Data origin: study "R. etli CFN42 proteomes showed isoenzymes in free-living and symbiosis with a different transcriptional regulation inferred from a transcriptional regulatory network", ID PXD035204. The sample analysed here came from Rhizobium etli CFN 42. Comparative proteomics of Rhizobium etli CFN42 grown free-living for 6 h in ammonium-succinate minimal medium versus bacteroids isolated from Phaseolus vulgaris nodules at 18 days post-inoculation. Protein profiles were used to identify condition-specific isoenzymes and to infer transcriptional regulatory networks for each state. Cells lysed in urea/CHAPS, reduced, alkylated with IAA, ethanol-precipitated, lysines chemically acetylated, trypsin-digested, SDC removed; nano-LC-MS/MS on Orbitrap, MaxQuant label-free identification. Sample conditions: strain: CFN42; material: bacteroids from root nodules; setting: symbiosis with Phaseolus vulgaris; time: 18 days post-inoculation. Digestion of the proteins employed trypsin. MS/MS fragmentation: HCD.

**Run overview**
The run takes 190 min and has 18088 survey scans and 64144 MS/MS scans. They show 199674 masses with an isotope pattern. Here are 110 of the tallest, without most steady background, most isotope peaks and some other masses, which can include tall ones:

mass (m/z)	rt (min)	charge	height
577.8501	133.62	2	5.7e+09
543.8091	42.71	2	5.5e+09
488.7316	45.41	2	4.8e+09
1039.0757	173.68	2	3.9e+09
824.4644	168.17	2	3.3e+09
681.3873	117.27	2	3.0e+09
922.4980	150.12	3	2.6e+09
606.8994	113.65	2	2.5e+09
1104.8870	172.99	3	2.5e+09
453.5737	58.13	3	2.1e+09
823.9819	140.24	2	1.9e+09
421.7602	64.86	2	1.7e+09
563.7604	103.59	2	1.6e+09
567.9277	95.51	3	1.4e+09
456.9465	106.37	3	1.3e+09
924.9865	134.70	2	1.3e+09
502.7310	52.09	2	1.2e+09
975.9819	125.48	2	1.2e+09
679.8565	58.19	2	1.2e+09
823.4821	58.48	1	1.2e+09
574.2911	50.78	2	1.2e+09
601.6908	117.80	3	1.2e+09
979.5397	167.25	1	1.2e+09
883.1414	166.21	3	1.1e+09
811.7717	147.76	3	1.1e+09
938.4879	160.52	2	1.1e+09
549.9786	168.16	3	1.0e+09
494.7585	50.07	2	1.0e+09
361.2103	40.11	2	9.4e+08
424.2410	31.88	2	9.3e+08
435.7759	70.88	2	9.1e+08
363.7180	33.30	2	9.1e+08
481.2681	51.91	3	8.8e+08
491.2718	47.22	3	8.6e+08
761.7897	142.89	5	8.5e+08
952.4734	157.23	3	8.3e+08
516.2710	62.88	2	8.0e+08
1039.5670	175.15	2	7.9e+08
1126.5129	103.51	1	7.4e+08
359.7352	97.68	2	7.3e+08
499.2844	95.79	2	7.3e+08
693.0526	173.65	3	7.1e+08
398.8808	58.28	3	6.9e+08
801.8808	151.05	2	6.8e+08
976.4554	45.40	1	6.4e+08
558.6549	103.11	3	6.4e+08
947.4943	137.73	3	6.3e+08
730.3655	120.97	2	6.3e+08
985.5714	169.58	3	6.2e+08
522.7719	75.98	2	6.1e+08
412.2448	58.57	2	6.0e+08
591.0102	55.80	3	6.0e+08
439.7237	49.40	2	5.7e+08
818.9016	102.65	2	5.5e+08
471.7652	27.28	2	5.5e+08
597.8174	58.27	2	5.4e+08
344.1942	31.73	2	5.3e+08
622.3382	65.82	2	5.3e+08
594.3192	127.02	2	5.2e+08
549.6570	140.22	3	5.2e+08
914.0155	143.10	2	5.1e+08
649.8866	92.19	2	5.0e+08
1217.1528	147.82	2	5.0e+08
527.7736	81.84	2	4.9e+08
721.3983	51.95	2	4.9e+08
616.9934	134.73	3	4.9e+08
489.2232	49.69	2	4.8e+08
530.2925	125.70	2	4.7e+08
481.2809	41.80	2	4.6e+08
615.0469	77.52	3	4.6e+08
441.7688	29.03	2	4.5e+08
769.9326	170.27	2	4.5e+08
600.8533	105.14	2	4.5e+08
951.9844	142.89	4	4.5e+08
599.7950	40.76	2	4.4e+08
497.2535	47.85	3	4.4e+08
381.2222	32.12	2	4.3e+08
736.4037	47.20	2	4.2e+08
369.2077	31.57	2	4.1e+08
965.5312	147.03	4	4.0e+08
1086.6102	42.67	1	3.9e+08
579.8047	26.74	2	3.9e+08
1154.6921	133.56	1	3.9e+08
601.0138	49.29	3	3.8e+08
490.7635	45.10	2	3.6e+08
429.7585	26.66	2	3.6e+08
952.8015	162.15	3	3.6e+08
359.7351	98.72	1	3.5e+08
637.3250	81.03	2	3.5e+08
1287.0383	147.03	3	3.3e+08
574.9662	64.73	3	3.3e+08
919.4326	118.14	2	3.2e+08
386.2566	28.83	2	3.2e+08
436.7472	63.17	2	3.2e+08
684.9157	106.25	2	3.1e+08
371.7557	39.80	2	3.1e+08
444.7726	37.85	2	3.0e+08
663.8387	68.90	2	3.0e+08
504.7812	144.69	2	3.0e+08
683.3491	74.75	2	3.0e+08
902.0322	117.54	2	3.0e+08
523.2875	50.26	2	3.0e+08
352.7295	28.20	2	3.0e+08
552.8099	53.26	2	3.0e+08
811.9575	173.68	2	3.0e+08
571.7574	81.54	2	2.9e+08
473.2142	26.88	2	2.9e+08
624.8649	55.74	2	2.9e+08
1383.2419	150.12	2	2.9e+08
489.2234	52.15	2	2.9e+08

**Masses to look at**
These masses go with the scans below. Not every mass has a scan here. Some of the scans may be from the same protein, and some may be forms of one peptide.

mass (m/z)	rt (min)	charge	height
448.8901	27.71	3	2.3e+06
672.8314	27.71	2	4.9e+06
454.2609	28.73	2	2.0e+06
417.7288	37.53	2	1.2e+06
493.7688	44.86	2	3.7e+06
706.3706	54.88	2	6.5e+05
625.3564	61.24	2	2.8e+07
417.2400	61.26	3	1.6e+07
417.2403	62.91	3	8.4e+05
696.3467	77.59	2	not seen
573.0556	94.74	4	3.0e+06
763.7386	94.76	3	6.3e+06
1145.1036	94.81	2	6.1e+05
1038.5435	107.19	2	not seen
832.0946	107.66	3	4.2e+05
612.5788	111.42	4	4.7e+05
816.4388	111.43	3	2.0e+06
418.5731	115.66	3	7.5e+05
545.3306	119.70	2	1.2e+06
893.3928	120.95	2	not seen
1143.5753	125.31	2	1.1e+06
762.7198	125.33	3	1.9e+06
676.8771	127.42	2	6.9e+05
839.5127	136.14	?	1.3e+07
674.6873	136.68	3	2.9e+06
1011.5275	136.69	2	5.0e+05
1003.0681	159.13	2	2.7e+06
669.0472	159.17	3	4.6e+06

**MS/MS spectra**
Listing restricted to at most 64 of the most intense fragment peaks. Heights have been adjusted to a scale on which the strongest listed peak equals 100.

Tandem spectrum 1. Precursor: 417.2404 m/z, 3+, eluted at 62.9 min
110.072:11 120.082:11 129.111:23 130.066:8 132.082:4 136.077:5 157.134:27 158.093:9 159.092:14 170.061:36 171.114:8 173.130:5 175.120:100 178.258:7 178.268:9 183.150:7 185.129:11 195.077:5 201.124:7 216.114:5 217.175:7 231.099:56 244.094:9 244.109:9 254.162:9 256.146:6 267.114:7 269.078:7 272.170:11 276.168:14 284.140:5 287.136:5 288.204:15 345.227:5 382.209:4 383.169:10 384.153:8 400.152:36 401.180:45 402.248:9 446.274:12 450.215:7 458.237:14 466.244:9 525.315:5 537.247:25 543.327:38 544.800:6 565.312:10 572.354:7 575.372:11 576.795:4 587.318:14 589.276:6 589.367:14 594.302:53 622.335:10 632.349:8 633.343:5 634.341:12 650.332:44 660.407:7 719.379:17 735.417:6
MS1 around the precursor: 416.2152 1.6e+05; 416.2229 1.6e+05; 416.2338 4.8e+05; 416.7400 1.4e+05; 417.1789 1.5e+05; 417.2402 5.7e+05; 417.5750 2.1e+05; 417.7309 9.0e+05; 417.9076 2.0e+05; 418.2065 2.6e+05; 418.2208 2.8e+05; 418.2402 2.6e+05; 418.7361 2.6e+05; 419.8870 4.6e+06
Annotated peaks:
- y1 +R, 175.120
- y3 +IG, 345.227
- y4 +T, 446.274
- y5 +P, 543.327
- y5++, 272.170
- b2 +RP, 254.162
- b5 +PQD, 594.302
- y1-NH3, 158.093
- y5-H2O, 525.315
Best match: RPPQDIPTIGR, 98%

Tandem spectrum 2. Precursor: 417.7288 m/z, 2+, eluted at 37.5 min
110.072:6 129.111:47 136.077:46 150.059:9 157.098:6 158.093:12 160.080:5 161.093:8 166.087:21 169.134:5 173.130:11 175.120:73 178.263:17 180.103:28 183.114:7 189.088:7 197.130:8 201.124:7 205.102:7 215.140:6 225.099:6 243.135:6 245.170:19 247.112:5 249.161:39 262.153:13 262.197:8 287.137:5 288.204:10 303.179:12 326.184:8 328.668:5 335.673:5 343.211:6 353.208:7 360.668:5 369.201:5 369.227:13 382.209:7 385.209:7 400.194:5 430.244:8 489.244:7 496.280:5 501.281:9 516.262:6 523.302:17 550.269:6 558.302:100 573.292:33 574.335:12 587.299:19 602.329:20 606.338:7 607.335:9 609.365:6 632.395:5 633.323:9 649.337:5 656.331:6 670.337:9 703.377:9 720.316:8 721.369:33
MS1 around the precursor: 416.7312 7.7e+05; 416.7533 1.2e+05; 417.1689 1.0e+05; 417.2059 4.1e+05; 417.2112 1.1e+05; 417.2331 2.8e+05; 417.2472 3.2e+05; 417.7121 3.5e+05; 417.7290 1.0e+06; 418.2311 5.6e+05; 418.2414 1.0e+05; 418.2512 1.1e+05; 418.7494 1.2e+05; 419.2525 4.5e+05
Annotated peaks:
- y1 +R, 175.120
- y3 +PA, 343.211
- y4 +S, 430.244
- y5 +A, 501.281
- y6 +G, 558.302
- y7 +Y, 721.369
- y1-NH3, 158.093
- y3-NH3, 326.184
- a2, 249.161
- imm Y, 136.077
Best match: LYGASPAR, 99%

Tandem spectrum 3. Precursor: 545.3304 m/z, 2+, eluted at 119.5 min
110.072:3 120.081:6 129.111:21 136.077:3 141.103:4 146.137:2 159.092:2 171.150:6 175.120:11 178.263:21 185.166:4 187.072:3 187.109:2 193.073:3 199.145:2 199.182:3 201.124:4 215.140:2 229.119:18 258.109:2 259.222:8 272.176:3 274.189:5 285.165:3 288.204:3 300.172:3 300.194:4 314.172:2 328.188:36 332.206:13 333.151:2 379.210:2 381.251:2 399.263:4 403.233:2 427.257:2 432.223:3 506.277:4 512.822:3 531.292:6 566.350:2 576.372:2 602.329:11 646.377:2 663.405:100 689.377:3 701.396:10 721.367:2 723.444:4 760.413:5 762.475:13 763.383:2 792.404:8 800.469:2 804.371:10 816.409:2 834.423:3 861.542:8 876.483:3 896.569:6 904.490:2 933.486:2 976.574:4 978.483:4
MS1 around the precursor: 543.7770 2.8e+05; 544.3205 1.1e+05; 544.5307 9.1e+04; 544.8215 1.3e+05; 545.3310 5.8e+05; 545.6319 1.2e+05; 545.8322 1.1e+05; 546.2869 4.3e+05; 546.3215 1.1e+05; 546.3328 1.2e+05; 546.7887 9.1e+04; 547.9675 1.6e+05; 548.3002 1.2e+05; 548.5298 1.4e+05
Annotated peaks:
- y1 +R, 175.120
- y2 +V, 274.189
- y6, 762.475
- y7 +V, 861.542
- y8 +D, 976.574
- b2 +ID, 229.119
- b3 +V, 328.188
- a2, 201.124
- a3, 300.194
- imm F, 120.081
Best match: IDVFGKRVR, 45%

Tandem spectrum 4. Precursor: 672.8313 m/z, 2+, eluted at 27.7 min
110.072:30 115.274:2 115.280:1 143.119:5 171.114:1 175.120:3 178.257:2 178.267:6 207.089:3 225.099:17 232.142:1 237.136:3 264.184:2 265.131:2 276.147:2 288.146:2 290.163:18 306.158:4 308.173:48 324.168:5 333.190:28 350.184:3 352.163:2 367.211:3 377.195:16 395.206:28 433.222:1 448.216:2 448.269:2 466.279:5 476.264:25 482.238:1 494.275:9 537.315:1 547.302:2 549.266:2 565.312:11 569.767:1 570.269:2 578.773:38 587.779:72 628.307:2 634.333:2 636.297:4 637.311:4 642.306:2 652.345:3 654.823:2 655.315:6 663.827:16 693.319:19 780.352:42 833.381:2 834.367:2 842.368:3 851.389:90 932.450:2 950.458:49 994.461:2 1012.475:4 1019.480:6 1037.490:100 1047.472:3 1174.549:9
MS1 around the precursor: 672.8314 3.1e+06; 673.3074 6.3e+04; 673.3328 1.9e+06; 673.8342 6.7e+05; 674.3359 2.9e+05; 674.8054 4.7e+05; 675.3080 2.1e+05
Annotated peaks:
- y1 +R, 175.120
- y2 +G, 232.142
- y3 +T, 333.190
- y4 +D, 448.216
- y5 +T, 549.266
- y6 +S, 636.297
- y7 +G, 693.319
- y8 +S, 780.352
- y9 +A, 851.389
- y10 +V, 950.458
- y11 +S, 1037.490
- y12 +H, 1174.549
- y12++, 587.779
- y13++ +V, 637.311
- b2 +AV, 171.114
- b3 +H, 308.173
- b4 +S, 395.206
- b5 +V, 494.275
- b6 +A, 565.312
- b7 +S, 652.345
- b11, 1012.475
- y9-H2O, 833.381
- y9-NH3, 834.367
- y10-H2O, 932.450
- y11-H2O, 1019.480
- y12-H2O++, 578.773
- y13-H2O++, 628.307
- b3-H2O, 290.163
- b4-H2O, 377.195
- b5-H2O, 476.264
- b6-H2O, 547.302
- b7-H2O, 634.333
- b11-H2O, 994.461
- a2, 143.119
- a4, 367.211
- a5, 466.279
- a6, 537.315
- precursor-H2O++, 663.827
- internal HS-H2O, 207.089
- internal HS, 225.099
- internal VH, 237.136
- internal VHS-H2O, 306.158
- internal VHS, 324.168
- imm H, 110.072
Best match: AVHSVASGSTDTGR, 99%

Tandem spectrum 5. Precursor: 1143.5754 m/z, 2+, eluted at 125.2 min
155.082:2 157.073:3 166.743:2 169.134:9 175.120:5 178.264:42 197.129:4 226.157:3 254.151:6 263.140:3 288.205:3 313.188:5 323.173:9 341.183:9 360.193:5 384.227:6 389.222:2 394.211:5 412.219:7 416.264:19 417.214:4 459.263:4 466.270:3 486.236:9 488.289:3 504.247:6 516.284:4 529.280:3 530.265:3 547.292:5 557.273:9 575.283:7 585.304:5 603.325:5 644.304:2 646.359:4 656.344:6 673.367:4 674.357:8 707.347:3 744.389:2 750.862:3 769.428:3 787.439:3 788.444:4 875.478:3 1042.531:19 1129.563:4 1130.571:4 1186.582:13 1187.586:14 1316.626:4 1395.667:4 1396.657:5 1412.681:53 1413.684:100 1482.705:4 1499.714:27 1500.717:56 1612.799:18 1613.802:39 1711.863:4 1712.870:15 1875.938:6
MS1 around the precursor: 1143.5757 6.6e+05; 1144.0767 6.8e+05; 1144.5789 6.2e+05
Annotated peaks:
- y1 +R, 175.120
- y2 +L, 288.205
- y3 +Q, 416.264
- y6 +AAD, 673.367
- y10, 1042.531
- y11 +S, 1129.563
- y12 +G, 1186.582
- y14 +PE, 1412.681
- y15 +S, 1499.714
- y16 +L, 1612.799
- y17 +V, 1711.863
- b5, 412.219
- b6 +Y, 575.283
- b7 +V, 674.357
- b8 +L, 787.439
- b17, 1613.802
- y5-NH3, 585.304
- y14-NH3, 1395.667
- b5-H2O, 394.211
- b6-H2O, 557.273
- b7-H2O, 656.344
- b8-H2O, 769.428
- a5, 384.227
- a6, 547.292
- a7, 646.359
- internal GP, 155.082
- internal PV-CO, 169.134
- internal PV, 197.129
- internal GPV, 254.151
- internal VY, 263.140
- internal SGPV, 341.183
- internal PVY, 360.193
- internal GPVY, 417.214
- internal PVYV, 459.263
- y11 isotope, 1130.571
- y12 isotope, 1187.586
Best match: ASGPVYVLSPEGSPNSAAADQLR, 99%

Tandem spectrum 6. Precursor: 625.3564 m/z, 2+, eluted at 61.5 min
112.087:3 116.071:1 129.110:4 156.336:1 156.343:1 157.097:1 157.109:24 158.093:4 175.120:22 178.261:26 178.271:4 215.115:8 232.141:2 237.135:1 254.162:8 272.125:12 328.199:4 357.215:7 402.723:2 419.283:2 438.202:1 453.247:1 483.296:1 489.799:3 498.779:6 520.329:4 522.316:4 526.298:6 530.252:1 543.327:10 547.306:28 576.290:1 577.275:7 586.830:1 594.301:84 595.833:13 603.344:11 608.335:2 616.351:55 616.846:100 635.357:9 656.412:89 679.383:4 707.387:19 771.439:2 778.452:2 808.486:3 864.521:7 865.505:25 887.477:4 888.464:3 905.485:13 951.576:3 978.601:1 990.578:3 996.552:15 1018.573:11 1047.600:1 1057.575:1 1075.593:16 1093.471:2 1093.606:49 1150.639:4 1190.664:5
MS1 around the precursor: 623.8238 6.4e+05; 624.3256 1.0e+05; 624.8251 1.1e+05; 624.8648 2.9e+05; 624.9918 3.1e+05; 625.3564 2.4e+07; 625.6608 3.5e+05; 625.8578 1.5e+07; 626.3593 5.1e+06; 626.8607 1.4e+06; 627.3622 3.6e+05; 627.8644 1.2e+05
The same neutral mass as scan 1, at another charge. The peaks in common include scan 1's b2, b5, y1 and y5.
Annotated peaks:
- y1 +R, 175.120
- y2 +G, 232.141
- y5 +PTI, 543.327
- y6 +I, 656.412
- y7 +D, 771.439
- y9 +PQ, 996.552
- y9++, 498.779
- y10 +P, 1093.606
- y10++, 547.306
- b2 +RP, 254.162
- b5 +PQD, 594.301
- b6 +I, 707.387
- b7++ +P, 402.723
- b8 +T, 905.485
- b8++, 453.247
- b9 +I, 1018.573
- b10 +G, 1075.593
- y1-H2O, 157.109
- y1-NH3, 158.093
- y2-NH3, 215.115
- y3-NH3, 328.199
- y5-NH3, 526.298
- b2-NH3, 237.135
- b5-H2O, 576.290
- b5-NH3, 577.275
- b8-H2O, 887.477
- b8-NH3, 888.464
- b10-H2O, 1057.575
- a9, 990.578
- a10, 1047.600
- precursor-H2O++, 616.351
- precursor-NH3++, 616.846
- internal PPQD, 438.202
- imm R-NH3, 112.087
Best match: RPPQDIPTIGR, 99%

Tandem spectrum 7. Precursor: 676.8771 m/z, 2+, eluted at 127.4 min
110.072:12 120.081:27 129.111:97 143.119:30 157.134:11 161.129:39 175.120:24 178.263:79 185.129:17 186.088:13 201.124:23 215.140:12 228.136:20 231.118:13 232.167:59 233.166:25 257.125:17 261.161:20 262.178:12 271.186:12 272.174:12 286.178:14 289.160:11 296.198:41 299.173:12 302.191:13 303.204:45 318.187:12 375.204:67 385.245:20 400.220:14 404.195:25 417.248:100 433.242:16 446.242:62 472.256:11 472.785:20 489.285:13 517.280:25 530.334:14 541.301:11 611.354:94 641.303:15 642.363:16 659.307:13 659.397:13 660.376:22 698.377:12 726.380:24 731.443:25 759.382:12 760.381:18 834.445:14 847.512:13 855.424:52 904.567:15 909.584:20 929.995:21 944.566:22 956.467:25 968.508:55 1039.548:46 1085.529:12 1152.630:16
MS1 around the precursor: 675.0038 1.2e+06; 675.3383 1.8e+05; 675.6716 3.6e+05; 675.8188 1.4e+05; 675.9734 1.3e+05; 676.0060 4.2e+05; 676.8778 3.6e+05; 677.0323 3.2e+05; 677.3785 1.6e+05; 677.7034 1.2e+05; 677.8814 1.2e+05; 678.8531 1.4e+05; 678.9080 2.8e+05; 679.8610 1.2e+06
Annotated peaks:
- y1 +R, 175.120
- y2 +P, 272.174
- y5 +PEL, 611.354
- y6 +D, 726.380
- y7 +E, 855.424
- y9 +AI, 1039.548
- y10 +L, 1152.630
- b2 +VT, 201.124
- b4 +LA, 385.245
- b9, 968.508
- b3-H2O, 296.198
- internal TLA, 286.178
Best match: VTLAIEDPELPR, 99%

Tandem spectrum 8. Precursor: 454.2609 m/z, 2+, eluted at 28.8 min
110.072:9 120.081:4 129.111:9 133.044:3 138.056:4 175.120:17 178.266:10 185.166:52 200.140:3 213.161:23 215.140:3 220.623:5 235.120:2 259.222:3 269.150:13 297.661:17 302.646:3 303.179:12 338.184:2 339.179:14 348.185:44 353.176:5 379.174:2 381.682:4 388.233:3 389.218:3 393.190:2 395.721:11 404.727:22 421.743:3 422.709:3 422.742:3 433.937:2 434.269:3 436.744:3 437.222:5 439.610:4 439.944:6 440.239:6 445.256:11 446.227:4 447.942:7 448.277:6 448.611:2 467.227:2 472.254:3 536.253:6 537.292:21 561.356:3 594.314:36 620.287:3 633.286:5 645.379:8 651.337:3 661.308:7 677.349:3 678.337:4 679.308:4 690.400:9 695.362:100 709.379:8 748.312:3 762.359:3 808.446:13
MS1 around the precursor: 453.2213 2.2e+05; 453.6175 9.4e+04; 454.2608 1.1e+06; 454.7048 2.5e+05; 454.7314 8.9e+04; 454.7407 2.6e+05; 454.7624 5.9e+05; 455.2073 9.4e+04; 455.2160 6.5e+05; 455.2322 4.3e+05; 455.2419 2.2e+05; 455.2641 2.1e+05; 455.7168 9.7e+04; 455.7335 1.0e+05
Annotated peaks:
- y1 +R, 175.120
- y3 +GA, 303.179
- y4 +H, 440.239
- y4++, 220.623
- y5 +P, 537.292
- y5++, 269.150
- y6 +G, 594.314
- y6++, 297.661
- y7 +T, 695.362
- y7++, 348.185
- y8 +L, 808.446
- y8++, 404.727
- b2 +VL, 213.161
- y7-H2O, 677.349
- y7-NH3, 678.337
- y7-H2O++, 339.179
- y8-H2O++, 395.721
- a2, 185.166
- precursor-H2O++, 445.256
- internal LT, 215.140
- internal PH, 235.120
- internal TGPH, 393.190
- imm H, 110.072
Best match: VLTGPHGAR, 99%

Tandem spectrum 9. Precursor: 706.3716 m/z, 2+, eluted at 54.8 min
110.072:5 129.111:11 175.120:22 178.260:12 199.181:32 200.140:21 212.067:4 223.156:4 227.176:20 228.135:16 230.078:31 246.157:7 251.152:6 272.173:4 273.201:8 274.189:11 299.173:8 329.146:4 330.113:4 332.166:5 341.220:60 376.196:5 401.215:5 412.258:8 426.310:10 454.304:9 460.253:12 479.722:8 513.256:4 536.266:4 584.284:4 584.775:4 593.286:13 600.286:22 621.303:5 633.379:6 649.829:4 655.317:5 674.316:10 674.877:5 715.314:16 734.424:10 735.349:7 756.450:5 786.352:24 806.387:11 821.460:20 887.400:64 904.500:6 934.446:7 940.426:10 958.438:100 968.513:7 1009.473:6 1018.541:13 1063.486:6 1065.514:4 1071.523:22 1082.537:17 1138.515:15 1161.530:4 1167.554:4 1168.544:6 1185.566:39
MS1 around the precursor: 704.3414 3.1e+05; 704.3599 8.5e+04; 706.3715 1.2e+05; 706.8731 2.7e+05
Annotated peaks:
- y1 +R, 175.120
- y3 +SN, 376.196
- y4 +H, 513.256
- y5 +S, 600.286
- y6 +D, 715.314
- y7 +A, 786.352
- y8 +T, 887.400
- y9 +A, 958.438
- y9++, 479.722
- y10 +I, 1071.523
- y10++, 536.266
- y11 +N, 1185.566
- y11++, 593.286
- y12++ +I, 649.829
- b2 +LI, 227.176
- b3 +N, 341.220
- b4 +I, 454.304
- y9-H2O, 940.426
- y11-H2O, 1167.554
- y11-NH3, 1168.544
- y11-H2O++, 584.284
- y11-NH3++, 584.775
- b10-H2O, 1018.541
- a2, 199.181
- a4, 426.310
- internal IN-CO, 200.140
- internal IN, 228.135
- internal NIA, 299.173
- internal INIA, 412.258
- imm H, 110.072
Best match: LINIATADSHSNR, 99%

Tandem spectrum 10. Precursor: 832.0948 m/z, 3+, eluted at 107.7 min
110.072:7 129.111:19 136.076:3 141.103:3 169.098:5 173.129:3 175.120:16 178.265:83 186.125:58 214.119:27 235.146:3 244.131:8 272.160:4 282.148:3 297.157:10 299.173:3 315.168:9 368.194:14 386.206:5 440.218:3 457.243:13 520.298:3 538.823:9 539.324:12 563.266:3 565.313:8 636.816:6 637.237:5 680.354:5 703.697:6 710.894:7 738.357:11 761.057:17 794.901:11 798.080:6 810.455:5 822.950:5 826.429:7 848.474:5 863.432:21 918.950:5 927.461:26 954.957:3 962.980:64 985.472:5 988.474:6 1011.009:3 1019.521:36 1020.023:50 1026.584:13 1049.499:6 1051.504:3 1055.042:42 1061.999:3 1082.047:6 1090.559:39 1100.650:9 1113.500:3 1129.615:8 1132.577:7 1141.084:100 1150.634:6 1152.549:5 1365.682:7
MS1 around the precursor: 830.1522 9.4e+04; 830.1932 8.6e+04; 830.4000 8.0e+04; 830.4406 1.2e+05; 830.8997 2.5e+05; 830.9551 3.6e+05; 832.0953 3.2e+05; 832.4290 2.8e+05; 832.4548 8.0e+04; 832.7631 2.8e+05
Annotated peaks:
- y1 +R, 175.120
- y8, 810.455
- y10 +RY, 1129.615
- y10++, 565.313
- y13++ +C(cam)AD, 738.357
- y14++ +I, 794.901
- y15++ +H, 863.432
- y16++ +Q, 927.461
- y17++ +A, 962.980
- y18++ +I, 1019.521
- y19++ +A, 1055.042
- y20++ +A, 1090.559
- y21++ +T, 1141.084
- y21+++, 761.057
- b2 +NV, 214.119
- b3 +T, 315.168
- b4 +A, 386.206
- b5 +A, 457.243
- y16-NH3++, 918.950
- y18-NH3++, 1011.009
- y20-NH3++, 1082.047
- y21-NH3++, 1132.577
- b3-H2O, 297.157
- b4-H2O, 368.194
- b5-NH3, 440.218
- b18-NH3++, 954.957
- a2, 186.125
- internal TAA, 244.131
- internal VTA, 272.160
- imm H, 110.072
- imm Y, 136.076
- y18++ isotope, 1020.023
Best match: NVTAAIAQHIC(cam)ADRYPSGSPLPR, 99%

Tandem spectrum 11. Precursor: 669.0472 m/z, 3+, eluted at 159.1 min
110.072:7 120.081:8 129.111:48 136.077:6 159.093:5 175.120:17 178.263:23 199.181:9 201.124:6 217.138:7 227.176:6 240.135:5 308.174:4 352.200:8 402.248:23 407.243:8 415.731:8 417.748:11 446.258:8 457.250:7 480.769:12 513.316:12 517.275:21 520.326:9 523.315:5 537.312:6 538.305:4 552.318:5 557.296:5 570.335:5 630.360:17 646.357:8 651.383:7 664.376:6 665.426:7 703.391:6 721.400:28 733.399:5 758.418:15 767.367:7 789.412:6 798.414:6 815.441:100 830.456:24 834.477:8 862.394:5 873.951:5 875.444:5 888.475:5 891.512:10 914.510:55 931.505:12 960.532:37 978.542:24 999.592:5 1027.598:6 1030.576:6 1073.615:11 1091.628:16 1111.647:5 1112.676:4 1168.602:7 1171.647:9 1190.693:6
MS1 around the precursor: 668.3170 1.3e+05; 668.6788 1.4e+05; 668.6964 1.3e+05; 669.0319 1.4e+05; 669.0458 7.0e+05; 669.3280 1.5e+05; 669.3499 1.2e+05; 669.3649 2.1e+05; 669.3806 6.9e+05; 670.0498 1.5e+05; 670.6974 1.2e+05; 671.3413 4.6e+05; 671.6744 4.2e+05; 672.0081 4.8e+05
Annotated peaks:
- y1 +R, 175.120
- y4 +GAV, 402.248
- y5 +D, 517.275
- y6 +L, 630.360
- y7 +Q, 758.418
- y8 +G, 815.441
- y9 +V, 914.510
- y10 +L, 1027.598
- y12 +GS, 1171.647
- b3 +HGI, 308.174
- b4 +V, 407.243
- b5 +L, 520.326
- b7 +GS, 664.376
- b8 +G, 721.400
- b9++ +L, 417.748
- b10 +G, 891.512
- b10++, 446.258
- b11 +S, 978.542
- b12 +L, 1091.628
- b13 +V, 1190.693
- y8-NH3, 798.414
- b8-H2O, 703.391
- b8-H2O++, 352.200
- b11-H2O, 960.532
- b11-H2O++, 480.769
- b12-H2O, 1073.615
- b12-H2O++, 537.312
- internal SL, 201.124
- imm H, 110.072
Best match: HGIVLGSGLGSLVGQLDGAVR, 99%

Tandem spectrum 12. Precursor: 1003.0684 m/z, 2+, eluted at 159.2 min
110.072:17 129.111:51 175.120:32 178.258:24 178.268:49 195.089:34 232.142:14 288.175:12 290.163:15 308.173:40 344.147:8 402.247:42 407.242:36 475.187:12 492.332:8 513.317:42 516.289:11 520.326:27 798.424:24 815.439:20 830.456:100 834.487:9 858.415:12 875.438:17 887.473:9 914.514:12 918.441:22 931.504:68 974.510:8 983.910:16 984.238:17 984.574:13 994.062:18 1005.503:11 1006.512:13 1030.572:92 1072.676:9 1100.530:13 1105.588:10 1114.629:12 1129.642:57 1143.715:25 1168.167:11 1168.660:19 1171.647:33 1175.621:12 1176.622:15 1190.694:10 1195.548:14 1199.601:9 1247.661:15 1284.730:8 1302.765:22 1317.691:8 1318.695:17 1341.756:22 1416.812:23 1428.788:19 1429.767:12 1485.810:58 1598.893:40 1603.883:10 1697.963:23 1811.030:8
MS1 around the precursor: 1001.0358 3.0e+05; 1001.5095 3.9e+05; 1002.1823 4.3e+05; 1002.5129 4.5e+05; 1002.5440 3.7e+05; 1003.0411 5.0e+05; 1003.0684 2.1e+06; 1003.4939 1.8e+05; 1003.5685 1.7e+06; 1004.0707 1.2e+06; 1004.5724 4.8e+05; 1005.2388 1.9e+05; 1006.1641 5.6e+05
The same neutral mass as scan 11, in a different charge state and at about the same time. Shared peaks include scan 11's b4, b5, b13, y1, y4, y8, y9 and y12.
Annotated peaks:
- y1 +R, 175.120
- y4 +GAV, 402.247
- y8, 815.439
- y9 +V, 914.514
- y11 +SL, 1114.629
- y12 +G, 1171.647
- y13 +L, 1284.730
- y14 +G, 1341.756
- y15 +S, 1428.788
- y16 +G, 1485.810
- y17 +L, 1598.893
- y18 +V, 1697.963
- b2 +HG, 195.089
- b3 +I, 308.173
- b4 +V, 407.242
- b5 +L, 520.326
- b9, 834.487
- b13, 1190.694
- b17, 1603.883
- b3-H2O, 290.163
- a5, 492.332
- precursor-H2O++, 994.062
- imm H, 110.072
Best match: HGIVLGSGLGSLVGQLDGAVR, 99%

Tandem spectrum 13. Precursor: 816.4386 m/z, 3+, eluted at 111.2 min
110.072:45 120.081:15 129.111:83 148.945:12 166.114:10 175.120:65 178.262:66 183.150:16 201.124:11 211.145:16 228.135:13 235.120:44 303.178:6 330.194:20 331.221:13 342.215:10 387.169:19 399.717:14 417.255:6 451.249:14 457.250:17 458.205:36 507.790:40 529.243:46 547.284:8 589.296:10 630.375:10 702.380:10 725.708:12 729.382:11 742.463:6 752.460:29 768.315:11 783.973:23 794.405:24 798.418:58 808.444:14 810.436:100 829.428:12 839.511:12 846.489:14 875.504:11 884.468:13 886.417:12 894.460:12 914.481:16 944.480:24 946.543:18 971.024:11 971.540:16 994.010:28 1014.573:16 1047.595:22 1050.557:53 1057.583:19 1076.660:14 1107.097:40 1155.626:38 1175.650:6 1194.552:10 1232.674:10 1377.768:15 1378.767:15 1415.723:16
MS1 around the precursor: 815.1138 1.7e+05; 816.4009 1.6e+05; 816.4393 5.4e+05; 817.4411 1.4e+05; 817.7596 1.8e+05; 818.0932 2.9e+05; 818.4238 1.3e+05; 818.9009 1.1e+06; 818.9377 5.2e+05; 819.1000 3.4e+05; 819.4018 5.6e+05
Annotated peaks:
- y1 +R, 175.120
- y2 +R, 331.221
- y2++, 166.114
- y8++, 451.249
- y9 +I, 1014.573
- y9++, 507.790
- y15++, 829.428
- y17++ +TE, 944.480
- y18++ +V, 994.010
- y19++ +I, 1050.557
- y20++ +I, 1107.097
- y21++ +P, 1155.626
- b2 +HP, 235.120
- y8-NH3, 884.468
- b3-H2O, 330.194
- b13-H2O, 1415.723
- precursor-H2O+++, 810.436
- internal PI-CO, 183.150
- internal VT, 201.124
- internal PI, 211.145
- imm H, 110.072
Best match: HPIIVTEAEQTVDIPVASTDRR, 99%

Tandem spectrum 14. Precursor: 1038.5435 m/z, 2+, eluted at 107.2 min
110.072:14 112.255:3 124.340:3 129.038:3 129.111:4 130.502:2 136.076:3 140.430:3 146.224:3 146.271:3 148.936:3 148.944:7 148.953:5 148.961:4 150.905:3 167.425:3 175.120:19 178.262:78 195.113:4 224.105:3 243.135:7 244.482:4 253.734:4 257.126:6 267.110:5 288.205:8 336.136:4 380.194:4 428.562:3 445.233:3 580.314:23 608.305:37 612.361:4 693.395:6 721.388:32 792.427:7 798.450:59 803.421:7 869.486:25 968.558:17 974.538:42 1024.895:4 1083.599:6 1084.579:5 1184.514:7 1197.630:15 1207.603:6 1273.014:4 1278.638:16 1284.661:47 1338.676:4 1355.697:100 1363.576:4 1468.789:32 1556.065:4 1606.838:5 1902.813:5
Annotated peaks:
- y1 +R, 175.120
- y2 +I, 288.205
- y7, 798.450
- y8 +A, 869.486
- y9 +V, 968.558
- y11 +ND, 1197.630
- y12 +S, 1284.661
- y13 +A, 1355.697
- y14 +I, 1468.789
- y15++ +H, 803.421
- b2 +LE, 243.135
- b5 +VEH, 608.305
- b6 +I, 721.388
- b7 +A, 792.427
- b11, 1207.603
- b12 +A, 1278.638
- y13-NH3, 1338.676
- a5, 580.314
- a6, 693.395
- internal EH, 267.110
- internal EHI, 380.194
- imm H, 110.072
Best match: LEVEHIASNDVAPGVQEIR, 99%

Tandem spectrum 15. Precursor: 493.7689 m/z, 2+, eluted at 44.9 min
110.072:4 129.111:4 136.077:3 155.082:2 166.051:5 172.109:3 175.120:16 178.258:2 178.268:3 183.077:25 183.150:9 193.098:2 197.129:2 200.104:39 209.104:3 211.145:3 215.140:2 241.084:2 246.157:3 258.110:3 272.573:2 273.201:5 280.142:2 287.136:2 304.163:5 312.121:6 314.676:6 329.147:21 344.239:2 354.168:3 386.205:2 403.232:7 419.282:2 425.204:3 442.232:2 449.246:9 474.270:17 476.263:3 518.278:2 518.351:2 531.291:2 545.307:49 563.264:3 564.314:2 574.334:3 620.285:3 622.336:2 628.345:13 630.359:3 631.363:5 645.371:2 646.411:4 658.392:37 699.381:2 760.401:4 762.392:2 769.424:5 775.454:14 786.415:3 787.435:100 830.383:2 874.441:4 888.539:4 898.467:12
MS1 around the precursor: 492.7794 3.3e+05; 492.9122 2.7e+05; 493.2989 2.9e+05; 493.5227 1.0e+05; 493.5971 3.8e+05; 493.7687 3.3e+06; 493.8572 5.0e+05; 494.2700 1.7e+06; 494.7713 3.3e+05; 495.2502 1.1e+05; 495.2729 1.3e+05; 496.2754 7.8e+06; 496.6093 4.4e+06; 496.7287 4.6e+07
Annotated peaks:
- y1 +R, 175.120
- y2 +E, 304.163
- y3 +V, 403.232
- y4 +A, 474.270
- y5 +A, 545.307
- y6 +I, 658.392
- y7 +E, 787.435
- b2 +AQ, 200.104
- b3 +E, 329.147
- b4 +I, 442.232
- y2-NH3, 287.136
- y3-NH3, 386.205
- y7-H2O, 769.424
- y8-NH3, 898.467
- y8-H2O++, 449.246
- b2-NH3, 183.077
- b3-NH3, 312.121
- b4-NH3, 425.204
- a2, 172.109
- internal QE, 258.110
Best match: AQEIAAVER, 99%
Probable second peptide in the scan: AHALTQASAPQVER (3+), giving b2 209.104, b3 280.142, y4 531.291, b6 622.336, y5 628.345, y6 699.381, y7 786.415

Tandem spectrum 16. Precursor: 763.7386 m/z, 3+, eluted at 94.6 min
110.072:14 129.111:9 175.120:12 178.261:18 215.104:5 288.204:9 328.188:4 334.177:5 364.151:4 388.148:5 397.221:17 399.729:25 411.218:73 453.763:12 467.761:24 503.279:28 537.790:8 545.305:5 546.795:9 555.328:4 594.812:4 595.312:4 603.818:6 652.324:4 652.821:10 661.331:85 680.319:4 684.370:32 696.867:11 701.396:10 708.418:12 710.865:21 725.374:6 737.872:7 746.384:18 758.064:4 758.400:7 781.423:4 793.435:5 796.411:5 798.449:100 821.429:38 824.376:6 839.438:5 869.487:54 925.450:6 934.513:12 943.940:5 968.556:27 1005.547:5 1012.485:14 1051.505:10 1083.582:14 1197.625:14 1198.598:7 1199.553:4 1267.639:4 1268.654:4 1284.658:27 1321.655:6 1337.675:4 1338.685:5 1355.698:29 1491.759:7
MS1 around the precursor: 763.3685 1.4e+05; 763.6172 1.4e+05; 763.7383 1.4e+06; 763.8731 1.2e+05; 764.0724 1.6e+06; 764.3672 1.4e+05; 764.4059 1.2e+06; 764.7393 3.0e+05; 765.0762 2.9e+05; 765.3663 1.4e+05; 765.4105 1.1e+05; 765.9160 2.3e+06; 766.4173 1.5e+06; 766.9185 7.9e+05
Against scan 14, the neutral mass is about 213.12 Da heavier. Recurring here: that scan's y1, y2, y7, y8, y9, y11, y12 and y13. Moved by the same mass: scan 14's b5 to 821.429 (b7 here), b6 to 934.513 (b8 here), b7 to 1005.547 (b9 here), b12 to 1491.759 (b14 here).
Annotated peaks:
- y1 +R, 175.120
- y2 +I, 288.204
- y4 +QE, 545.305
- y6 +GV, 701.396
- y7 +P, 798.449
- y7++, 399.729
- y8 +A, 869.487
- y9 +V, 968.556
- y10 +D, 1083.582
- y11 +N, 1197.625
- y12 +S, 1284.658
- y13 +A, 1355.698
- b5, 555.328
- b6 +E, 684.370
- b7 +H, 821.429
- b7++, 411.218
- b8 +I, 934.513
- b8++, 467.761
- b9 +A, 1005.547
- b9++, 503.279
- b10++ +S, 546.795
- b11++ +N, 603.818
- b12 +D, 1321.655
- b12++, 661.331
- b13++ +V, 710.865
- b14 +A, 1491.759
- b14++, 746.384
- y7-NH3, 781.423
- y12-NH3, 1267.639
- y13-H2O, 1337.675
- b6-NH3++, 334.177
- b10-H2O++, 537.790
- b11-H2O++, 594.812
- b12-H2O++, 652.324
- b12-NH3++, 652.821
- b14-NH3++, 737.872
- a7, 793.435
- precursor-NH3+++, 758.064
- internal DV, 215.104
- internal ASND, 388.148
- imm H, 110.072
- b11-H2O++ isotope, 595.312
- precursor-NH3+++ isotope, 758.400
- y13-H2O isotope, 1338.685
Best match: GRLEVEHIASNDVAPGVQEIR, 99%

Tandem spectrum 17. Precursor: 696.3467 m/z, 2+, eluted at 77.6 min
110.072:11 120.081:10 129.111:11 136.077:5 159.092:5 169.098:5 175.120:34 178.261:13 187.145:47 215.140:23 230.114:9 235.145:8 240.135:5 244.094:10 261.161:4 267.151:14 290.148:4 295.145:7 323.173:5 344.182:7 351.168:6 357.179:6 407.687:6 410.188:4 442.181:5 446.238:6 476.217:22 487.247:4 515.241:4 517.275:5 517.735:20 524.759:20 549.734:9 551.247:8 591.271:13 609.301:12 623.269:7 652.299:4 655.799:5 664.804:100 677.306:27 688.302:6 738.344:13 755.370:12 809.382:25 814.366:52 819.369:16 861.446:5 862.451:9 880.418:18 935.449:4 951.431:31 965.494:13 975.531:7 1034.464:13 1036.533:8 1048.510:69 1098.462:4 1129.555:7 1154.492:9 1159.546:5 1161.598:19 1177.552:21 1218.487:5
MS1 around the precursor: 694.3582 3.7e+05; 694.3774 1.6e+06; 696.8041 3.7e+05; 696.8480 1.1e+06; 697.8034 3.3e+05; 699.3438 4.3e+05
Annotated peaks:
- y1 +R, 175.120
- y4 +AAE, 446.238
- y5 +Y, 609.301
- y6 +E, 738.344
- y7 +A, 809.382
- y8 +A, 880.418
- y10 +PA, 1048.510
- y10++, 524.759
- y11 +E, 1177.552
- b2 +TI, 215.140
- b3 +E, 344.182
- y11-H2O, 1159.546
- a2, 187.145
- internal PAA, 240.135
- imm Y, 136.077
Best match: TIEPAAAEYAAER, 99%

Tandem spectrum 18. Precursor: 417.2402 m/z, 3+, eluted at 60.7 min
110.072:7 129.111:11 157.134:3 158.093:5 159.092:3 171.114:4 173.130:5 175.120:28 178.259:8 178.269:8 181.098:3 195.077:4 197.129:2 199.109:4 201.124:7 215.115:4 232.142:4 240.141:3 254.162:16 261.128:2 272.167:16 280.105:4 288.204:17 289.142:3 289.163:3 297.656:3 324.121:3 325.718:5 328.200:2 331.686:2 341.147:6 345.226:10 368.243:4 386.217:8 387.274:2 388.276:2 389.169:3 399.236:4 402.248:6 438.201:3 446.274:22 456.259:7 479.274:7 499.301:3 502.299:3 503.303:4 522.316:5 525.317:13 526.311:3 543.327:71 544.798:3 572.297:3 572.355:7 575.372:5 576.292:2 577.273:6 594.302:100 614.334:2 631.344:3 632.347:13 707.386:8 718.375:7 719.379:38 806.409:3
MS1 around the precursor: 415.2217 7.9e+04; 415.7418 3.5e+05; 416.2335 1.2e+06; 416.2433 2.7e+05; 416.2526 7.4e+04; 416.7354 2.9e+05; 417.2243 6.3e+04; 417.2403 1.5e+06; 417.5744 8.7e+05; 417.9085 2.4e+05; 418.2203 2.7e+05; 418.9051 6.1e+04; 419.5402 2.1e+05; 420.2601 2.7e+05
Same neutral mass as scan 6, in a different charge state. The peaks in common include that scan's b2, b5, b6, y1, y2 and y5.
Annotated peaks:
- y1 +R, 175.120
- y2 +G, 232.142
- y3 +I, 345.226
- y4 +T, 446.274
- y5 +P, 543.327
- y5++, 272.167
- b2 +RP, 254.162
- b4 +PQ, 479.274
- b4++, 240.141
- b5 +D, 594.302
- b5++, 297.656
- b6 +I, 707.386
- y1-NH3, 158.093
- y2-NH3, 215.115
- y3-NH3, 328.200
- y5-H2O, 525.317
- b5-H2O, 576.292
- b5-NH3, 577.273
- b5-NH3++, 289.142
- internal IG, 171.114
- internal PT-H2O, 181.098
- internal PT, 199.109
- internal PQD, 341.147
- internal PPQD, 438.201
Best match: RPPQDIPTIGR, 99%

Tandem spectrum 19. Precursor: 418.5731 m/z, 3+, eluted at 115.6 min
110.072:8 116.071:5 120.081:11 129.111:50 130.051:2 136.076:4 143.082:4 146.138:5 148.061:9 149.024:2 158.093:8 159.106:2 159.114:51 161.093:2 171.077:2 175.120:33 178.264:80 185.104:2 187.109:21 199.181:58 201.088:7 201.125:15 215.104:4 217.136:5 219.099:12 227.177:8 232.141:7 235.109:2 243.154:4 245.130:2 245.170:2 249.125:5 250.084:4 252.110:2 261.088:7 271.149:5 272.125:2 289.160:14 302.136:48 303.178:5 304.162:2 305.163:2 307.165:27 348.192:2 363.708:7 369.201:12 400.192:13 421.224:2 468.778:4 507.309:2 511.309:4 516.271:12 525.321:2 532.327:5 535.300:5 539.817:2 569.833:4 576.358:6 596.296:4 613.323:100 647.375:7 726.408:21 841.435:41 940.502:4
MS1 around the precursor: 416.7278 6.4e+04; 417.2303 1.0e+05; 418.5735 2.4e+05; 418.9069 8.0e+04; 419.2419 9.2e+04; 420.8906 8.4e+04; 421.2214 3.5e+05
Annotated peaks:
- y1 +R, 175.120
- y2 +G, 232.141
- y3 +H, 369.201
- y3++, 185.104
- y4 +F, 516.271
- y5 +P, 613.323
- y5++, 307.165
- y6 +L, 726.408
- y6++, 363.708
- y7 +D, 841.435
- y7++, 421.224
- y8 +V, 940.502
- b2 +LI, 227.177
- y1-NH3, 158.093
- y5-NH3, 596.296
- a2, 199.181
- internal SV-CO, 159.114
- internal SV, 187.109
- internal IS, 201.125
- internal VD, 215.104
- internal PF-CO, 217.136
- internal PF, 245.130
- internal SVD, 302.136
- imm H, 110.072
- imm F, 120.081
Best match: LISVDLPFHGR, 99%

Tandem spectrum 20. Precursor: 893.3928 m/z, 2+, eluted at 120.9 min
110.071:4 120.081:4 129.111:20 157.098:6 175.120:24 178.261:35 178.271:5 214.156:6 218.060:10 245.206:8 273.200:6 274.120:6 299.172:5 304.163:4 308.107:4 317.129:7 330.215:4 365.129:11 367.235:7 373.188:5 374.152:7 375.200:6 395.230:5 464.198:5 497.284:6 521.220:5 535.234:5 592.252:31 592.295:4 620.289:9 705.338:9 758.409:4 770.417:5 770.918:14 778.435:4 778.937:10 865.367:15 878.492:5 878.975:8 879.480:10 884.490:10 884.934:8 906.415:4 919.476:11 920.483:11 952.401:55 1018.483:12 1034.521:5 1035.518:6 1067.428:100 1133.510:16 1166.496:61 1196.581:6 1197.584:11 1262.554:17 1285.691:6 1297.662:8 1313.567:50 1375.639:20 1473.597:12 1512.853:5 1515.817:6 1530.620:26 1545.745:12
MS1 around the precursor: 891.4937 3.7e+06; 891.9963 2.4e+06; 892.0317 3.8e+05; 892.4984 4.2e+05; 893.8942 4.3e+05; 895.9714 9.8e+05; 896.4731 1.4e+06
Annotated peaks:
- y1 +R, 175.120
- y2 +E, 304.163
- y3 +A, 375.200
- y4 +C(cam), 535.234
- y5 +G, 592.252
- y6 +I, 705.338
- y7 +C(cam), 865.367
- y8 +S, 952.401
- y9 +D, 1067.428
- y10 +V, 1166.496
- y11 +F, 1313.567
- y12 +C(cam), 1473.597
- y13 +G, 1530.620
- b2 +VG, 157.098
- b6, 620.289
- a6, 592.295
- internal GC(cam), 218.060
- internal C(cam)F, 308.107
- internal VGC(cam), 317.129
- internal GC(cam)F, 365.129
- internal GVGC(cam), 374.152
- internal VGC(cam)F, 464.198
- imm F, 120.081
Best match: VGVGC(cam)FVDSC(cam)IGC(cam)AER, 99%
Probable second peptide in the scan: QIGILEDGGEIEQETR (2+), giving b3 299.172, y9 1018.483, y10 1133.510, y11 1262.554, y12 1375.639, y14 1545.745

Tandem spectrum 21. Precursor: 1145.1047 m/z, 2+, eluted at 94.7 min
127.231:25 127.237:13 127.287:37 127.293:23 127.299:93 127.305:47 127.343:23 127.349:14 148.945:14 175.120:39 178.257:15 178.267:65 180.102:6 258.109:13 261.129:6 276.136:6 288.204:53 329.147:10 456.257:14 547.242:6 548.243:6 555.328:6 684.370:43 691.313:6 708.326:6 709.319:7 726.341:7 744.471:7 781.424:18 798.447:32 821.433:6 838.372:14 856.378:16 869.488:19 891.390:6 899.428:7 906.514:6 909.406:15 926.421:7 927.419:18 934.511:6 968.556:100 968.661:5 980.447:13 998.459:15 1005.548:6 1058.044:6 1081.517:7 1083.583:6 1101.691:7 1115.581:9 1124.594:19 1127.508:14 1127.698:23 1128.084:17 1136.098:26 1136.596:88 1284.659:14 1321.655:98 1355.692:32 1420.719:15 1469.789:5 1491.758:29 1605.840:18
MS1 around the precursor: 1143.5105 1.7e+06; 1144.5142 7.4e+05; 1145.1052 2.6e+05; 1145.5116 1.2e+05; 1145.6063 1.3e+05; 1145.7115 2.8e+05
Same neutral mass as scan 16, at another charge and at about the same time. The peaks in common include scan 16's y1, y2, y7, y8, y9, y10, y12 and y13.
Annotated peaks:
- y1 +R, 175.120
- y2 +I, 288.204
- y7, 798.447
- y8 +A, 869.488
- y9 +V, 968.556
- y10 +D, 1083.583
- y12 +SN, 1284.659
- y13 +A, 1355.692
- y15 +HI, 1605.840
- b4, 456.257
- b5 +V, 555.328
- b6 +E, 684.370
- b7 +H, 821.433
- b8 +I, 934.511
- b9 +A, 1005.548
- b12 +SND, 1321.655
- b13 +V, 1420.719
- b14 +A, 1491.758
- b20++, 1058.044
- y7-NH3, 781.424
- a8, 906.514
- precursor-H2O++, 1136.098
- precursor-NH3++, 1136.596
- internal QE, 258.109
- internal NDV, 329.147
Best match: GRLEVEHIASNDVAPGVQEIR, 99%

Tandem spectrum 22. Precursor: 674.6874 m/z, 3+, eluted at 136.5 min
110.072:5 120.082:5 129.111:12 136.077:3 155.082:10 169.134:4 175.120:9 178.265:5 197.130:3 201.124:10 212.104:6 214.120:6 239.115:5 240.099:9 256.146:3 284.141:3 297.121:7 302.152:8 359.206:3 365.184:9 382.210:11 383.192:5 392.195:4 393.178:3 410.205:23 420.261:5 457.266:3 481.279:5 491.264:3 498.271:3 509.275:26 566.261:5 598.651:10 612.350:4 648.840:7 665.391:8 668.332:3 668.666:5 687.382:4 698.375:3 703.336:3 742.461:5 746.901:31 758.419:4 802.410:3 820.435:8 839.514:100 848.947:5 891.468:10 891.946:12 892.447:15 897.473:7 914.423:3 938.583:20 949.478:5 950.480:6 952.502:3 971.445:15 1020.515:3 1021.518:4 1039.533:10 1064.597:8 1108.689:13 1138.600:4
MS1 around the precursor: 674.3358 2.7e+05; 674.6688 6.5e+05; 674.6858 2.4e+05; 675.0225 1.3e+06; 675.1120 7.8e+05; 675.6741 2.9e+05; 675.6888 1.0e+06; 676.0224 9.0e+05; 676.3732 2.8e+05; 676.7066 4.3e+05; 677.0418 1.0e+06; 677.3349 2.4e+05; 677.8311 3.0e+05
Annotated peaks:
- y1 +R, 175.120
- y7, 687.382
- y8 +A, 758.419
- y10 +GH, 952.502
- y11 +S, 1039.533
- y12 +V, 1138.600
- y14++ +SA, 648.840
- y15++ +V, 698.375
- y16++ +P, 746.901
- y17++ +F, 820.435
- y18++ +G, 848.947
- y19++ +P, 897.473
- y19+++, 598.651
- b4, 383.192
- y6-H2O, 612.350
- y11-H2O, 1021.518
- b4-H2O, 365.184
- a2, 201.124
- internal PGF, 302.152
- internal PGFPV, 498.271
- imm H, 110.072
- imm F, 120.082
Best match: DLPGFPVSAVSGHAGEVVAGR, 99%

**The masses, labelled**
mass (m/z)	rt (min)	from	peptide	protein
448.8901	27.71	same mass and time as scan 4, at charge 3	AVHSVASGSTDTGR	Uncharacterized protein (Q2K8S8)
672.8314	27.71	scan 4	AVHSVASGSTDTGR	Uncharacterized protein (Q2K8S8)
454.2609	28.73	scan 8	VLTGPHGAR	Probable transcriptional regulator protein, AraC family (Q2K6K9)
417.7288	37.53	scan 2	LYGASPAR	Probable transcriptional regulator protein, AraC family (Q2K6K9)
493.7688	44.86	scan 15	AQEIAAVER	Uncharacterized protein (Q2K8S8)
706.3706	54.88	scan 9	LINIATADSHSNR	Probable transcriptional regulator protein, AraC family (Q2K6K9)
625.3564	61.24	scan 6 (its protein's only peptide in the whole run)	RPPQDIPTIGR	Glyoxalase protein (Q2KB03) (rests on one peptide)
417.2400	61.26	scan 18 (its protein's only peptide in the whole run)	RPPQDIPTIGR	Glyoxalase protein (Q2KB03) (rests on one peptide)
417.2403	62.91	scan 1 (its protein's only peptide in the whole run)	RPPQDIPTIGR	Glyoxalase protein (Q2KB03) (rests on one peptide)
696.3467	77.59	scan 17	TIEPAAAEYAAER	Probable transcriptional regulator protein, GntR family (Q2K3Y5)
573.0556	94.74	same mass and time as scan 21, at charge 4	GRLEVEHIASNDVAPGVQEIR	virB8a
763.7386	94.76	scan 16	GRLEVEHIASNDVAPGVQEIR	virB8a
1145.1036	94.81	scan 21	GRLEVEHIASNDVAPGVQEIR	virB8a
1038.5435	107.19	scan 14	LEVEHIASNDVAPGVQEIR	virB8a
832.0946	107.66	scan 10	NVTAAIAQHIC(cam)ADRYPSGSPLPR	Probable transcriptional regulator protein, GntR family (Q2K3Y5)
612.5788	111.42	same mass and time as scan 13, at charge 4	HPIIVTEAEQTVDIPVASTDRR	cpaD
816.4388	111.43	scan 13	HPIIVTEAEQTVDIPVASTDRR	cpaD
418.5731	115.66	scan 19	LISVDLPFHGR	Hydrolase protein (Q8KL30)
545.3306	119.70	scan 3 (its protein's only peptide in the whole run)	IDVFGKRVR (only a guess)	Serine 3-dehydrogenase (A0A7W6Y7H9), if the peptide is right (rests on one peptide)
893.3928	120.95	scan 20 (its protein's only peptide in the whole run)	VGVGC(cam)FVDSC(cam)IGC(cam)AER	adh (rests on one peptide)
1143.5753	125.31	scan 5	ASGPVYVLSPEGSPNSAAADQLR	cpaD
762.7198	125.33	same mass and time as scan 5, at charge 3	ASGPVYVLSPEGSPNSAAADQLR	cpaD
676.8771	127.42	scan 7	VTLAIEDPELPR	Hydrolase protein (Q8KL30)
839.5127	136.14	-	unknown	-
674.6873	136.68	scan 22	DLPGFPVSAVSGHAGEVVAGR	deoD
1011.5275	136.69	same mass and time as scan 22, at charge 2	DLPGFPVSAVSGHAGEVVAGR	deoD
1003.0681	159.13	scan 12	HGIVLGSGLGSLVGQLDGAVR	deoD
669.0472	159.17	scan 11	HGIVLGSGLGSLVGQLDGAVR	deoD

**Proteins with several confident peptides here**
- Scans 2, 8 and 9: 3 peptides of Probable transcriptional regulator protein, AraC family (RHE_CH02757, Q2K6K9). These scans cover residues 173-194 and 283-290 of its 302 residues.
- Scans 4 and 15: 2 peptides of Uncharacterized protein (RHE_CH01973, Q2K8S8). These scans cover residues 31-44 and 84-92 of its 156 residues.
- Scans 5 and 13: 2 peptides of Pilus assembly protein (cpaD, Q2KDQ6). These scans cover residues 48-69 and 89-111 of its 233 residues.
- Scans 7 and 19: 2 peptides of Hydrolase protein (RHE_PD00110, Q8KL30). These scans cover residues 11-22 and 190-200 of its 409 residues.
- Scans 10 and 17: 2 peptides of Probable transcriptional regulator protein, GntR family (RHE_CH03696, Q2K3Y5). These scans cover residues 26-48 and 122-134 of its 253 residues.
- Scans 11, 12 and 22: 2 peptides of Purine nucleoside phosphorylase (deoD, Q2KDS0). These scans cover residues 19-39 and 44-64 of its 268 residues.
- Scans 14, 16 and 21: 2 peptides of Transport secretion system IV, VirB8 protein (virB8a, Q2K2E0). These scans cover residues 176-196 of its 257 residues.